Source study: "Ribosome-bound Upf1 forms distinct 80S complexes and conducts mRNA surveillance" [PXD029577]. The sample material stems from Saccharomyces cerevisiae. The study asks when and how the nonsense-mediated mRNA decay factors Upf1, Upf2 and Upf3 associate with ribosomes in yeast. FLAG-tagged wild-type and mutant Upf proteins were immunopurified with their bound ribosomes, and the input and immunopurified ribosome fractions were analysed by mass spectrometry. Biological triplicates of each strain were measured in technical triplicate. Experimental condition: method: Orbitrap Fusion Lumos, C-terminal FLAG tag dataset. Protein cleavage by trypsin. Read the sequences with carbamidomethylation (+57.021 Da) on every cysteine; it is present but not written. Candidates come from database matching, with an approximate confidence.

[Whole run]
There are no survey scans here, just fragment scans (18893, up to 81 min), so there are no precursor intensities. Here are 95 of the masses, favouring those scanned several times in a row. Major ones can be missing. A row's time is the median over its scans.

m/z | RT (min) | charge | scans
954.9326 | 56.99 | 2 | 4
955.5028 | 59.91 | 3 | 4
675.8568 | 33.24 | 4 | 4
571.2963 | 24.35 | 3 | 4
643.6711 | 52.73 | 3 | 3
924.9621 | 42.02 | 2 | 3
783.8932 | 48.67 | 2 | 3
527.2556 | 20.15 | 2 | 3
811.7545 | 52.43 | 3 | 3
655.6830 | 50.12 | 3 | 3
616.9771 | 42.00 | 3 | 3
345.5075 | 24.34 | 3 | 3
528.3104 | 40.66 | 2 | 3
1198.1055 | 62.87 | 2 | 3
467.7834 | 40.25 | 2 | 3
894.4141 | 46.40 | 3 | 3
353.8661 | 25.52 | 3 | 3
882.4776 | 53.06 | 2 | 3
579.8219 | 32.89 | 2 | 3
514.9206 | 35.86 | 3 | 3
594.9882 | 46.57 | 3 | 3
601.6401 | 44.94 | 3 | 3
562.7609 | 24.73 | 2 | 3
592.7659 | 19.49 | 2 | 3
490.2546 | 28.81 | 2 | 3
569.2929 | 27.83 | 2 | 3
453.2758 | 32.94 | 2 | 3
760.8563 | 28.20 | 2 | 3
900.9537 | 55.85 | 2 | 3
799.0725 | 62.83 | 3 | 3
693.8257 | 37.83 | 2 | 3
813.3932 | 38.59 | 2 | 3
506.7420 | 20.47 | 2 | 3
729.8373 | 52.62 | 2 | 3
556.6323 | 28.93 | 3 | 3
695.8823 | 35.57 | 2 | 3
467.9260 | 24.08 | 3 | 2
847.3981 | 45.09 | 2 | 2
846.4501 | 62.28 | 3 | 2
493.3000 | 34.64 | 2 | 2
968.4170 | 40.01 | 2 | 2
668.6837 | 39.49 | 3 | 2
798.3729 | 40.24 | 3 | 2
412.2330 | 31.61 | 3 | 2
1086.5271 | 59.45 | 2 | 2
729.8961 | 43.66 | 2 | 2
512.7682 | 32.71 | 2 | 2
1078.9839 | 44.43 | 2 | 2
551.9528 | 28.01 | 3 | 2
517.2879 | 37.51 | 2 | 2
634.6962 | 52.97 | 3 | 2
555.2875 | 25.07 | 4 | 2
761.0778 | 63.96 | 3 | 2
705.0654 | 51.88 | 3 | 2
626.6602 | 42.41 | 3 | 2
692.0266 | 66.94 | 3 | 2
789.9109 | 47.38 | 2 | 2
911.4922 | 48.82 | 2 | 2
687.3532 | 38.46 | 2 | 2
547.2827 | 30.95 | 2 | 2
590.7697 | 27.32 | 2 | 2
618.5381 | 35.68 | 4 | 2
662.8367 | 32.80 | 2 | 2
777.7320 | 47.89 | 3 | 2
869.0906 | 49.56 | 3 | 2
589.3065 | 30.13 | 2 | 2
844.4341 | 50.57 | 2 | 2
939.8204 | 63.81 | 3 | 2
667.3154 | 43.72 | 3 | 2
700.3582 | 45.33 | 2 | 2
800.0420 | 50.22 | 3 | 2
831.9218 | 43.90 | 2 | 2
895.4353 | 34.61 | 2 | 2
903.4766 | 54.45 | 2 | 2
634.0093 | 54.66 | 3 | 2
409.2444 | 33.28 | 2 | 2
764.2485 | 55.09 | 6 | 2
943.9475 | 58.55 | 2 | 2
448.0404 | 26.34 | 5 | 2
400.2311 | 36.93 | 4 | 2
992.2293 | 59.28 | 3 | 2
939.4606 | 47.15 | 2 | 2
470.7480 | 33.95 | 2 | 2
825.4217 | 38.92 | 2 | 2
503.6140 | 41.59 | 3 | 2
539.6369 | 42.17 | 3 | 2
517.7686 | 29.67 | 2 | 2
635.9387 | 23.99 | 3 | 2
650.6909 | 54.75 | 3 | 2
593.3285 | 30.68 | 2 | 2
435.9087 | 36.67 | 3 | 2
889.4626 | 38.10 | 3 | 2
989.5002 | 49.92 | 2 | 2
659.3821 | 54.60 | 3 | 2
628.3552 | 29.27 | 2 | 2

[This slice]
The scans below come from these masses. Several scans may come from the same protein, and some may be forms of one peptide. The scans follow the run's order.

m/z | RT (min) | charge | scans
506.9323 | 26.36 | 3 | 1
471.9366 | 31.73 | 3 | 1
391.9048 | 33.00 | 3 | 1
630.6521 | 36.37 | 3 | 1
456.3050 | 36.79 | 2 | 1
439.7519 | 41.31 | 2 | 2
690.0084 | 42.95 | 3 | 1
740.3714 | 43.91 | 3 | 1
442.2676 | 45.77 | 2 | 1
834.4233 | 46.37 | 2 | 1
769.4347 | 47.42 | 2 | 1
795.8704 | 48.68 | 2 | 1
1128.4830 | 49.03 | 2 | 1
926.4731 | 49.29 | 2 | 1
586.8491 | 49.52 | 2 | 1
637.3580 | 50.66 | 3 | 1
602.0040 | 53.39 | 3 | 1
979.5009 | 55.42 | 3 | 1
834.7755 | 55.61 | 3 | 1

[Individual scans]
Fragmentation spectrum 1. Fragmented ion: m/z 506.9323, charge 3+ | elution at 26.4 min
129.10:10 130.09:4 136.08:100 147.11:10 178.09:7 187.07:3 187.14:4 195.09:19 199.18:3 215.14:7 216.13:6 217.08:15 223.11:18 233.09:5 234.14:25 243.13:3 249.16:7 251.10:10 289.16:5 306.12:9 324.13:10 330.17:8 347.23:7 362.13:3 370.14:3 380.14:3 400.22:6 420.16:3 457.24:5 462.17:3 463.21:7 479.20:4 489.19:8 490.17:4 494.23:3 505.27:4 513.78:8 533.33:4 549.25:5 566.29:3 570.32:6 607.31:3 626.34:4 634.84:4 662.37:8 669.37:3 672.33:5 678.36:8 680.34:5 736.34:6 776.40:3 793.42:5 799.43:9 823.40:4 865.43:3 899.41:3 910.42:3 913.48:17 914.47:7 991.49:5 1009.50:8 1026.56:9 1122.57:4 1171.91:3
Assignment: YSEIINHESVISK (near certain)
Source protein: E3 ubiquitin-protein ligase BRE1 (BRE1, Q07457)
Assigned peaks:
y1-H2O: 129.10
y1-NH3: 130.09
Y immonium: 136.08
y1: 147.11
y4-NH3++: 215.14
y2-H2O: 216.13
internal SE: 217.08
a2: 223.11
b2-H2O: 233.09
y2: 234.14
internal EI: 243.13
b2: 251.10
internal SEI: 330.17
y3: 347.23
b3-H2O: 362.13
b3: 380.14
y7++: 400.22
y8++: 457.24
y9-NH3++: 505.27
y9++: 513.78
y5: 533.33
y10++: 570.32
y11-NH3++: 626.34
y11++: 634.84
y6: 662.37
y12++: 678.36
y7: 799.43
y8: 913.48
y9: 1026.56

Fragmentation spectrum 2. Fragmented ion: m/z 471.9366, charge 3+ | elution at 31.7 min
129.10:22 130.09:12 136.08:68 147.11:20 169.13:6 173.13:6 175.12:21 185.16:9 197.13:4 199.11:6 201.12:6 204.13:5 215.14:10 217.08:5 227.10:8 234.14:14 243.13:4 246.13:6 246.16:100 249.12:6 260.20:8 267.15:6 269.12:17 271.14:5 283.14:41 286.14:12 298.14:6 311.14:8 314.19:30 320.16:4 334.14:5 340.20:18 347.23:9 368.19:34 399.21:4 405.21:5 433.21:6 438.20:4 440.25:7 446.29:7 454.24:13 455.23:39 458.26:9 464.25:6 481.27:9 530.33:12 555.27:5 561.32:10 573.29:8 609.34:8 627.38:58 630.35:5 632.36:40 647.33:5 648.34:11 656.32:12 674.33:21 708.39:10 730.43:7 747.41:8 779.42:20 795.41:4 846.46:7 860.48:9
Assignment: TDKLDTLPGNVIK (near certain)
Source protein: ATP-dependent RNA helicase DBP6 (DBP6, P53734)
Assigned peaks:
y1-H2O: 129.10
y1-NH3: 130.09
y1: 147.11
b2: 217.08
y2: 260.20
internal PGN: 269.12
internal GNV: 271.14
y6++: 314.19
internal PGNV: 368.19
b4-H2O: 440.25
b4: 458.26
internal PGNVI: 481.27
y5: 530.33
b5: 573.29
y6: 627.38
b6-H2O: 656.32
b6: 674.33
Probable second peptide in the scan: YFADVISK (2+), giving y2 234.14, b2 311.14, y3 347.23, y5 561.32, y6 632.36, y7 779.42

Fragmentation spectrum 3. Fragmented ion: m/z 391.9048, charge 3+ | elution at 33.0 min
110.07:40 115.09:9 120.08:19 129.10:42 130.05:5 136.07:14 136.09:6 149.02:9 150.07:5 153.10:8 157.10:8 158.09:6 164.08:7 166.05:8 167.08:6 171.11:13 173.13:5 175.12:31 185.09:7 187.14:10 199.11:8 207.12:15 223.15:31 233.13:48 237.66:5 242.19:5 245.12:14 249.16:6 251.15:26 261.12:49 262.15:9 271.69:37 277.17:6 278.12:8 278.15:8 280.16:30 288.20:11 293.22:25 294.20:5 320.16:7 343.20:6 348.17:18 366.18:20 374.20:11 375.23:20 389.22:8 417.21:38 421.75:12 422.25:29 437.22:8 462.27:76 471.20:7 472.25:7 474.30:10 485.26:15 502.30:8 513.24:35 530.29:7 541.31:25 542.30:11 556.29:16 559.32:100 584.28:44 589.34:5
Assignment: LKPYIPSLSR (near certain)
Source protein: ER-derived vesicles protein ERV29 (ERV29, P53337)
Assigned peaks:
Y immonium: 136.07
y1-NH3: 158.09
y1: 175.12
b2: 242.19
y2-NH3: 245.12
y2: 262.15
y5++: 280.16
internal PYI: 374.20
y3: 375.23
internal KPY: 389.22
y4: 462.27
a4: 474.30
b4: 502.30
y5-H2O: 541.31
y5-NH3: 542.30
y5: 559.32

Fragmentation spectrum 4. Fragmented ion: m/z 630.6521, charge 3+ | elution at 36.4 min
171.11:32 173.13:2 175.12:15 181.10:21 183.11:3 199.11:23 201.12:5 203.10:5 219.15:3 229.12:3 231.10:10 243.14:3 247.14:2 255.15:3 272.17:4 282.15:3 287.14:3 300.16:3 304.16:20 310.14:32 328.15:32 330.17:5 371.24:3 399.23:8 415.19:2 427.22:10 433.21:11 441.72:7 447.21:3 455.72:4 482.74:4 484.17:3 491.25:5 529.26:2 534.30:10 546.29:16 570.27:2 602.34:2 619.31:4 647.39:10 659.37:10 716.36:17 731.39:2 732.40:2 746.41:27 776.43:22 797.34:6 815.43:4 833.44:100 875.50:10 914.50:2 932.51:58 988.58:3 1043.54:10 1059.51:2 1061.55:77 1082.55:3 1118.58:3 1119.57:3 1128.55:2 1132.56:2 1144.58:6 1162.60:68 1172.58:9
Assignment: no reliable match

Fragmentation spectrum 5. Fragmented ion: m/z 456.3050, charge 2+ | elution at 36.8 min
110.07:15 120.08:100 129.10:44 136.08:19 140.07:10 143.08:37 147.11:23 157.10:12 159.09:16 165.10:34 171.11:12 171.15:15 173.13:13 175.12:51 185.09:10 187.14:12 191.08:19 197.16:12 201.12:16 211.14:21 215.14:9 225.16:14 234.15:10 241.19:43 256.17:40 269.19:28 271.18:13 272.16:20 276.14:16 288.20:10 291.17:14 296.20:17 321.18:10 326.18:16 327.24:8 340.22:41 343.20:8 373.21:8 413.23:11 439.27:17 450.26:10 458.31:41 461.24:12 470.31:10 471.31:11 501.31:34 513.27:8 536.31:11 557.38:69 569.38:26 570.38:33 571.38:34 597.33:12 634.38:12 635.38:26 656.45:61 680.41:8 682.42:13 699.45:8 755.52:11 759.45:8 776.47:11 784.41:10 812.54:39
Assignment: VGVVVGIIR (near certain)
Source protein: Tyrosine-protein phosphatase-like protein OCA2 (OCA2, P53949)
Assigned peaks:
a2: 129.10
b2: 157.10
y1: 175.12
b3: 256.17
y2-NH3: 271.18
y2: 288.20
y4: 458.31
y5: 557.38
y6: 656.45
y7: 755.52
y8: 812.54

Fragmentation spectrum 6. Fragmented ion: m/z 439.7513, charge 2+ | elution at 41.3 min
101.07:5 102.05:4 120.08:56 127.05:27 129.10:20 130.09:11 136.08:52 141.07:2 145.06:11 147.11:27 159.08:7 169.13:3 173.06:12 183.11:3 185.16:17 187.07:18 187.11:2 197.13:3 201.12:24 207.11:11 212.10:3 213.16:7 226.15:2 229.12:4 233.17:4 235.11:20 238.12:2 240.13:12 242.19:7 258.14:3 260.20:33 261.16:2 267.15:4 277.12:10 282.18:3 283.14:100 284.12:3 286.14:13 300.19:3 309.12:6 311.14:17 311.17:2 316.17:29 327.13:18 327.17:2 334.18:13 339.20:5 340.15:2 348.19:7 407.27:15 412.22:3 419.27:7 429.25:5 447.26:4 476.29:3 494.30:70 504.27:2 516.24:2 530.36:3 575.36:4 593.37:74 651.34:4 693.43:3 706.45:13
Assignment: GDIVSFLK (near certain)
Source protein: Protein NSG1 (NSG1, P38837)
Assigned peaks:
F immonium: 120.08
y1-H2O: 129.10
y1-NH3: 130.09
a2: 145.06
y1: 147.11
b2: 173.06
y2-H2O: 242.19
a3: 258.14
y2: 260.20
internal IVS-H2O: 282.18
b3: 286.14
internal IVS: 300.19
internal VSF-H2O: 316.17
internal VSF: 334.18
internal SFL: 348.19
y3: 407.27
internal IVSF: 447.26
y4-H2O: 476.29
y4: 494.30
y5-H2O: 575.36
y5: 593.37
y6: 706.45

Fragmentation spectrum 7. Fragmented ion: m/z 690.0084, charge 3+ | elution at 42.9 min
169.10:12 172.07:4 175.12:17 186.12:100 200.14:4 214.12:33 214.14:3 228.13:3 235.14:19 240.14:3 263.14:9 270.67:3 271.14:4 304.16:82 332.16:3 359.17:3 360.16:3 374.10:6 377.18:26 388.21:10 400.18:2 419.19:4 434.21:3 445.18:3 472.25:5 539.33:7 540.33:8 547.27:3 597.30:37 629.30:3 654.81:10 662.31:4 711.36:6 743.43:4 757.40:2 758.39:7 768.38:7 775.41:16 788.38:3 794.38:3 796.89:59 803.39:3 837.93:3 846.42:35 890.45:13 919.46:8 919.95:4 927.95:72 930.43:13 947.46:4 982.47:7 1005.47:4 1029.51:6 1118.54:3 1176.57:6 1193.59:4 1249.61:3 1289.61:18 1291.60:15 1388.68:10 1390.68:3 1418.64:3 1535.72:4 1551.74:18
Assignment: NVYVGNIDFVGDSLRDER (near certain)
Source protein: RNA-binding protein MRN1 (MRN1, Q08925)
Assigned peaks:
internal GN: 172.07
y1: 175.12
a2: 186.12
internal NI-CO: 200.14
b2: 214.12
internal NI: 228.13
internal VY-CO: 235.14
internal VY: 263.14
internal VGN: 271.14
y2: 304.16
b3-H2O: 359.17
b3-NH3: 360.16
b3: 377.18
y6++: 388.21
internal GNID: 400.18
y3: 419.19
internal YVGN: 434.21
internal DSLR: 472.25
y10++: 597.30
y11++: 654.81
y12++: 711.36
y6-H2O: 757.40
y6-NH3: 758.39
y13++: 768.38
y6: 775.41
y14-NH3++: 788.38
y14++: 796.89
y15++: 846.42
y16++: 927.95
y8-NH3: 930.43
y8: 947.46
b9-NH3: 1005.47
y9-NH3: 1029.51
y10-NH3: 1176.57
y10: 1193.59
y11-NH3: 1291.60

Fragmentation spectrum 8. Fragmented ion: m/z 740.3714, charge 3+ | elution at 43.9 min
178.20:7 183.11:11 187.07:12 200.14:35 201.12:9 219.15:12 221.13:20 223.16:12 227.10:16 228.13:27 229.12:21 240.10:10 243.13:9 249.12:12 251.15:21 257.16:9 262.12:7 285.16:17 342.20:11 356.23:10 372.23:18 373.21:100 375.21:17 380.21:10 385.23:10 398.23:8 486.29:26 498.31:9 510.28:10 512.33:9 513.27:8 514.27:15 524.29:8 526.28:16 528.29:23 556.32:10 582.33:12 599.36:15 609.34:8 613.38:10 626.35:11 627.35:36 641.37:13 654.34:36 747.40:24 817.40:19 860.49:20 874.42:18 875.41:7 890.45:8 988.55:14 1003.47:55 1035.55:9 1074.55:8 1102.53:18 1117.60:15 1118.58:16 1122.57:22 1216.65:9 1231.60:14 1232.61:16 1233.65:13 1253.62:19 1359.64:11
Assignment: HIFQQYGEVEQINFLPEK (very likely)
Source protein: RNA-binding protein MRN1 (MRN1, Q08925)
Assigned peaks:
a2: 223.16
b2: 251.15
y3: 373.21
internal INF: 375.21
b3-H2O: 380.21
y4: 486.29
b4: 526.28
b5: 654.34
y6: 747.40
b6: 817.40
y7: 860.49
b7: 874.42
y8: 988.55
b8: 1003.47
b9: 1102.53
y9: 1117.60
y10: 1216.65
b11: 1359.64

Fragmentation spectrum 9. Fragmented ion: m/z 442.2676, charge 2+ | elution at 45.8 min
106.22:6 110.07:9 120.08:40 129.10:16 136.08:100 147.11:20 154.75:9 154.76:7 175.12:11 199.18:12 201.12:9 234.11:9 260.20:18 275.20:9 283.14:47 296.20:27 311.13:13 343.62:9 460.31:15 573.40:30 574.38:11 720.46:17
Assignment: YFLSLIK (toss-up); alternatively YFLSLLK (toss-up)
These differ only by I and L, which have the same mass.
Source protein: Aspartic proteinase yapsin-7 (YPS7, Q06325) (or a close relative)
Assigned peaks for the first candidate:
F immonium: 120.08
y1-H2O: 129.10
Y immonium: 136.08
y1: 147.11
internal LS: 201.12
y2: 260.20
a2: 283.14
b2: 311.13
y4: 460.31
y5: 573.40
y6: 720.46

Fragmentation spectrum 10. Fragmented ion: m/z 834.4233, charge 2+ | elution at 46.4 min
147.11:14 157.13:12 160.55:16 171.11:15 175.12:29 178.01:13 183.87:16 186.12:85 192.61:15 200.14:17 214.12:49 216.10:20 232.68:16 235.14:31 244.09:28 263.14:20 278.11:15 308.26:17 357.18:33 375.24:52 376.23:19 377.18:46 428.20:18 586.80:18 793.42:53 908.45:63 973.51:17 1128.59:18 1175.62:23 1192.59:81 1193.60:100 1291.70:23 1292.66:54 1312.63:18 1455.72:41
Against scan 7, the neutral mass is about 400.17 Da lighter. Recurring here: that scan's b2, b3 and y1. Moved by the same mass: that scan's y6 to 375.24 (y3 here), y10 to 793.42 (y7 here).
Assignment: NVYVGNIDFVGDSLR (near certain)
Source protein: RNA-binding protein MRN1 (MRN1, Q08925)
Assigned peaks:
y1: 175.12
a2: 186.12
b2: 214.12
internal VY-CO: 235.14
internal VY: 263.14
y3: 375.24
b3: 377.18
y7: 793.42
y8: 908.45
y11: 1192.59
y11 iso1: 1193.60

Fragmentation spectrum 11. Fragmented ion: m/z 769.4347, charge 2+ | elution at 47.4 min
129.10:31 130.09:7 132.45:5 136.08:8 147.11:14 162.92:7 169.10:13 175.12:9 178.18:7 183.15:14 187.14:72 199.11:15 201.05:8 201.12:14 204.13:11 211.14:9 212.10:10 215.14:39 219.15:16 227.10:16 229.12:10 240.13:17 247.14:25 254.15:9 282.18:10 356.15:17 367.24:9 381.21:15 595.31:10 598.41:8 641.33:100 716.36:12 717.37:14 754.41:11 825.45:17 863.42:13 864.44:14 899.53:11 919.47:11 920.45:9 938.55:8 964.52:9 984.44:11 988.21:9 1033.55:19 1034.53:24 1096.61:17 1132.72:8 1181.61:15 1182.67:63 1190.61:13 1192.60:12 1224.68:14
Assignment: TIVGAGTLAIPYSFK (near certain)
Source protein: Vacuolar amino acid transporter 7 (AVT7, P40501)
Assigned peaks:
y1-H2O: 129.10
y1-NH3: 130.09
Y immonium: 136.08
y1: 147.11
a2: 187.14
b2: 215.14
internal AIP: 282.18
y3: 381.21
y5: 641.33
y6: 754.41
y7: 825.45
y8: 938.55
y10: 1096.61
y12: 1224.68

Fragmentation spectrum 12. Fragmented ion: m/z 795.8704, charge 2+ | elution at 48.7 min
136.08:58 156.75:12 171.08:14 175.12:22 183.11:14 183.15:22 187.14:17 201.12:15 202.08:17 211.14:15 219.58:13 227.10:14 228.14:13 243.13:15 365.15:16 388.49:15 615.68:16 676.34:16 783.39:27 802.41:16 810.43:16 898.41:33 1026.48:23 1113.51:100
Assignment: YSNISQDFQFWR (near certain)
Source protein: ABC transporter ATP-binding protein ARB1 (ARB1, P40024)
Assigned peaks:
Y immonium: 136.08
y1: 175.12
internal IS-H2O: 183.11
internal IS: 201.12
internal SN: 202.08
internal NI: 228.14
b3: 365.15
y5: 783.39
y6: 898.41
y7: 1026.48
y8: 1113.51

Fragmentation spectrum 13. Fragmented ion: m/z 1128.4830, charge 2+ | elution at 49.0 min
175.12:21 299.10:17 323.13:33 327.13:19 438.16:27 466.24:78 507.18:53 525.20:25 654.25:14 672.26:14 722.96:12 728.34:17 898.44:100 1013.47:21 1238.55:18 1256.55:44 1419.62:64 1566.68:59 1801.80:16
Assignment: EPNDSFFYENDGIFDYQR (very likely)
Source protein: RNA-binding protein MRN1 (MRN1, Q08925)
Assigned peaks:
y1: 175.12
b3-H2O: 323.13
internal PND: 327.13
b4-H2O: 438.16
y3: 466.24
b5-H2O: 525.20
b6-H2O: 672.26
y5: 728.34
y7: 898.44
y8: 1013.47
y10-H2O: 1238.55
y10: 1256.55
y11: 1419.62
y12: 1566.68

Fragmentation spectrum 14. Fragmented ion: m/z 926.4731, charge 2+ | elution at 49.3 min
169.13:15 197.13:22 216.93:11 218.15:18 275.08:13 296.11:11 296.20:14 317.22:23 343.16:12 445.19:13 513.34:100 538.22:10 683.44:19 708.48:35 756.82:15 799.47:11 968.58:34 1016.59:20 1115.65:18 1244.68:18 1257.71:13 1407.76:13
Assignment: LGNCYEFGDLGLPVVAK (near certain)
Source protein: Activator of C kinase protein 1 (ACK1, Q07622)
Assigned peaks:
internal PV-CO: 169.13
internal PV: 197.13
y2: 218.15
internal NC: 275.08
internal PVV: 296.20
y3: 317.22
internal GDLG: 343.16
b4: 445.19
y5: 513.34
y7: 683.44
y10: 968.58
y11: 1115.65
y12: 1244.68
y13: 1407.76

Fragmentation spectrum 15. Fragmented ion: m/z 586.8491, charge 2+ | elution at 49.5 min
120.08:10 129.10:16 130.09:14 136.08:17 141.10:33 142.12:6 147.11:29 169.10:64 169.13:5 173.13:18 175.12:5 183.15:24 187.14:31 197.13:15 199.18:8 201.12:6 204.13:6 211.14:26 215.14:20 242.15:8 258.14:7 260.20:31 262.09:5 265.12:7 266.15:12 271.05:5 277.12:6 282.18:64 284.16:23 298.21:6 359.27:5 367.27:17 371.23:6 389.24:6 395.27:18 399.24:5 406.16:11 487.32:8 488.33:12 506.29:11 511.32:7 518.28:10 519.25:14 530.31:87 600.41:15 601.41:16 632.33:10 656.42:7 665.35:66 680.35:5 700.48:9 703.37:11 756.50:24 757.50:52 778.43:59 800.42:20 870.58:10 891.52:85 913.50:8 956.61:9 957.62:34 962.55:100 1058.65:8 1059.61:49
Assignment: IPALIFEEIK (near certain)
Source protein: Casein kinase II subunit alpha' (CKA2, P19454)
Assigned peaks:
F immonium: 120.08
y1-H2O: 129.10
y1-NH3: 130.09
internal PA-CO: 141.10
y1: 147.11
internal PA: 169.10
a2: 183.15
b2: 211.14
y2: 260.20
internal FE: 277.12
b3: 282.18
internal ALI: 298.21
a4: 367.27
y3-H2O: 371.23
y3: 389.24
b4: 395.27
internal FEE: 406.16
y4: 518.28
internal IFEE: 519.25
y9++: 530.31
y5: 665.35
y6: 778.43
y7: 891.52
b8: 913.50
y8: 962.55
y9: 1059.61
Probable second peptide in the scan: LTSLGVIGALVK (2+), giving b2 215.14, y3 359.27, y5 487.32, y6 600.41, y8 756.50, y10 956.61

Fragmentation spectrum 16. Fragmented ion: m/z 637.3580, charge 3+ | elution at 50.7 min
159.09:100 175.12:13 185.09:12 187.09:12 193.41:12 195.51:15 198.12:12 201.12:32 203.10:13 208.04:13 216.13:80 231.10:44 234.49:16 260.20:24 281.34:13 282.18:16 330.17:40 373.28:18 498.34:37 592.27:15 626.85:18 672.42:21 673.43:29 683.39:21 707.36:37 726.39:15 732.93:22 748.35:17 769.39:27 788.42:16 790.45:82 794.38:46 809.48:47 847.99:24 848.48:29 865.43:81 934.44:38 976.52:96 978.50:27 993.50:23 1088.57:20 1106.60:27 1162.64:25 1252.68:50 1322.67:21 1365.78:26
Assignment: SKTEVLSDLQHAIDILK (near certain)
Source protein: E3 ubiquitin-protein ligase BRE1 (BRE1, Q07457)
Assigned peaks:
b2-H2O: 198.12
b2: 216.13
y2: 260.20
internal TEV: 330.17
y3: 373.28
y11++: 626.85
y6: 672.42
y12++: 683.39
y13++: 732.93
b14++: 769.39
y7: 809.48
y11: 1252.68
y12: 1365.78
Probable second peptide in the scan: YNQTLQWLASGLSDSTK (3+), giving y7 707.36, y8 794.38, y9 865.43, b7 934.44

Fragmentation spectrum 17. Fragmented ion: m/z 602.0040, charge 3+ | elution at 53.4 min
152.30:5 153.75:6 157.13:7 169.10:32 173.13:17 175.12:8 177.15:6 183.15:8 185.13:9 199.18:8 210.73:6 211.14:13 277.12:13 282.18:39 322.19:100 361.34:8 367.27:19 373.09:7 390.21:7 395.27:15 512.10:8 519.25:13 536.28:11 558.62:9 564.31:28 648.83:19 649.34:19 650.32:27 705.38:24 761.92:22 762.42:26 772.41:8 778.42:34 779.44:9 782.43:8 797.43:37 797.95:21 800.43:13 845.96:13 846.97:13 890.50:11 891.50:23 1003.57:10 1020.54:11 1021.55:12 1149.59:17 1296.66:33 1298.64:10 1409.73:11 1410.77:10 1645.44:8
Against scan 15, this peptide measures about 631.31 Da heavier. Shared peaks include scan 15's b2, b3 and b4. Moved by the same mass: that scan's y1 to 778.42 (y6 here), y2 to 891.50 (y7 here), y3 to 1020.54 (y8 here), y4 to 1149.59 (y9 here), y5 to 1296.66 (y10 here).
Assignment: IPALIFEEIKNVDFR (near certain)
Source protein: Casein kinase II subunit alpha' (CKA2, P19454)
Assigned peaks:
internal AL-CO: 157.13
internal PA: 169.10
y1: 175.12
a2: 183.15
internal AL: 185.13
b2: 211.14
internal FE: 277.12
b3: 282.18
y2: 322.19
a4: 367.27
b4: 395.27
internal IFEE: 519.25
y4: 536.28
y14+++: 564.31
y10++: 648.83
y10++ iso1: 649.34
y5: 650.32
y11++: 705.38
y12++: 761.92
y12++ iso1: 762.42
y6: 778.42
y13++: 797.43
y14++: 845.96
y7: 891.50
y8: 1020.54
y8 iso1: 1021.55
y9: 1149.59
y10: 1296.66
y11: 1409.73

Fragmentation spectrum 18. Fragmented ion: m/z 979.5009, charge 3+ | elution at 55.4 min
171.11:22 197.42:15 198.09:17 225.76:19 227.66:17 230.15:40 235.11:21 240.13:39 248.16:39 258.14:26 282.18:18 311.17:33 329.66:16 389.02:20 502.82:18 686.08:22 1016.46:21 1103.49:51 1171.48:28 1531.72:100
Assignment: LGSASFTAINTLTKPALFSFYDDDITK (toss-up)
Source protein: Protein NSG1 (NSG1, P38837), if the peptide is right
Assigned peaks:
b2: 171.11
a3: 230.15
internal SF: 235.11
b3-H2O: 240.13
y2: 248.16
b3: 258.14
internal PAL: 282.18
b4-H2O: 311.17
y8: 1016.46
y9: 1103.49
y13: 1531.72

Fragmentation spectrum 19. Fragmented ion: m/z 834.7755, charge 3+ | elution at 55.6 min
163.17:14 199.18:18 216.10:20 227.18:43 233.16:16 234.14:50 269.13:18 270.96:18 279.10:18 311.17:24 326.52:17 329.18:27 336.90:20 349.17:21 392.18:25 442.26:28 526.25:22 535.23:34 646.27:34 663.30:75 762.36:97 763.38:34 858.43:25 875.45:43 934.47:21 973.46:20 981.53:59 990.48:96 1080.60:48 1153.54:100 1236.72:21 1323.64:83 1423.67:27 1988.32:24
Assignment: ILTNLTGGPNVVGLYDIVQDADSK (near certain)
Source protein: Casein kinase II subunit alpha' (CKA2, P19454)
Assigned peaks:
a2: 199.18
internal TN: 216.10
b2: 227.18
y2: 234.14
internal GPN: 269.13
internal YD: 279.10
internal PNV: 311.17
internal LTN: 329.18
y3: 349.17
internal LYD: 392.18
b4: 442.26
y5: 535.23
y6-NH3: 646.27
y6: 663.30
y7: 762.36
y8-NH3: 858.43
y8: 875.45
y9-NH3: 973.46
b10: 981.53
y9: 990.48
b11: 1080.60
y10: 1153.54
y12: 1323.64

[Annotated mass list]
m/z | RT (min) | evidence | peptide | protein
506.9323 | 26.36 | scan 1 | YSEIINHESVISK | BRE1
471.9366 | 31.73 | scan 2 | TDKLDTLPGNVIK | DBP6
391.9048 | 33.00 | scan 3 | LKPYIPSLSR | ERV29
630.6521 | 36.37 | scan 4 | no label | -
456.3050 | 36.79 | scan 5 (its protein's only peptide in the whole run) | VGVVVGIIR | OCA2 (rests on one peptide)
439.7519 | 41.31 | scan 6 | GDIVSFLK | NSG1
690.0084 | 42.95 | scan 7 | NVYVGNIDFVGDSLRDER | MRN1
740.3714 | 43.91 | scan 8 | HIFQQYGEVEQINFLPEK | MRN1
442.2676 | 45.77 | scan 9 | YFLSLIK (I or L uncertain) | YPS7 (or a close relative)
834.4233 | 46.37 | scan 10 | NVYVGNIDFVGDSLR | MRN1
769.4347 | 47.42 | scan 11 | TIVGAGTLAIPYSFK | AVT7
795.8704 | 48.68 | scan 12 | YSNISQDFQFWR | ARB1
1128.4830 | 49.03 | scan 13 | EPNDSFFYENDGIFDYQR | MRN1
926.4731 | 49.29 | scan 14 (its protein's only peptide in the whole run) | LGNCYEFGDLGLPVVAK | ACK1 (rests on one peptide)
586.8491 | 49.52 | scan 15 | IPALIFEEIK | CKA2
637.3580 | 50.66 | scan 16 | SKTEVLSDLQHAIDILK | BRE1
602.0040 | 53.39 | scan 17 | IPALIFEEIKNVDFR | CKA2
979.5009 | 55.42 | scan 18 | LGSASFTAINTLTKPALFSFYDDDITK (uncertain) | NSG1, if the peptide is right
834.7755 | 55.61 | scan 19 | ILTNLTGGPNVVGLYDIVQDADSK | CKA2

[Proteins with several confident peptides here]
- Scans 1 and 16: 2 peptides of E3 ubiquitin-protein ligase BRE1 (BRE1, Q07457). These scans cover residues 403-419 and 463-475 of its 700 residues.
- Scans 7, 8, 10 and 13: 4 peptides of RNA-binding protein MRN1 (MRN1, Q08925). These scans cover residues 83-100, 523-540 and 549-566 of its 612 residues.
- Scans 15, 17 and 19: 3 peptides of Casein kinase II subunit alpha' (CKA2, P19454). These scans cover residues 95-133 of its 339 residues.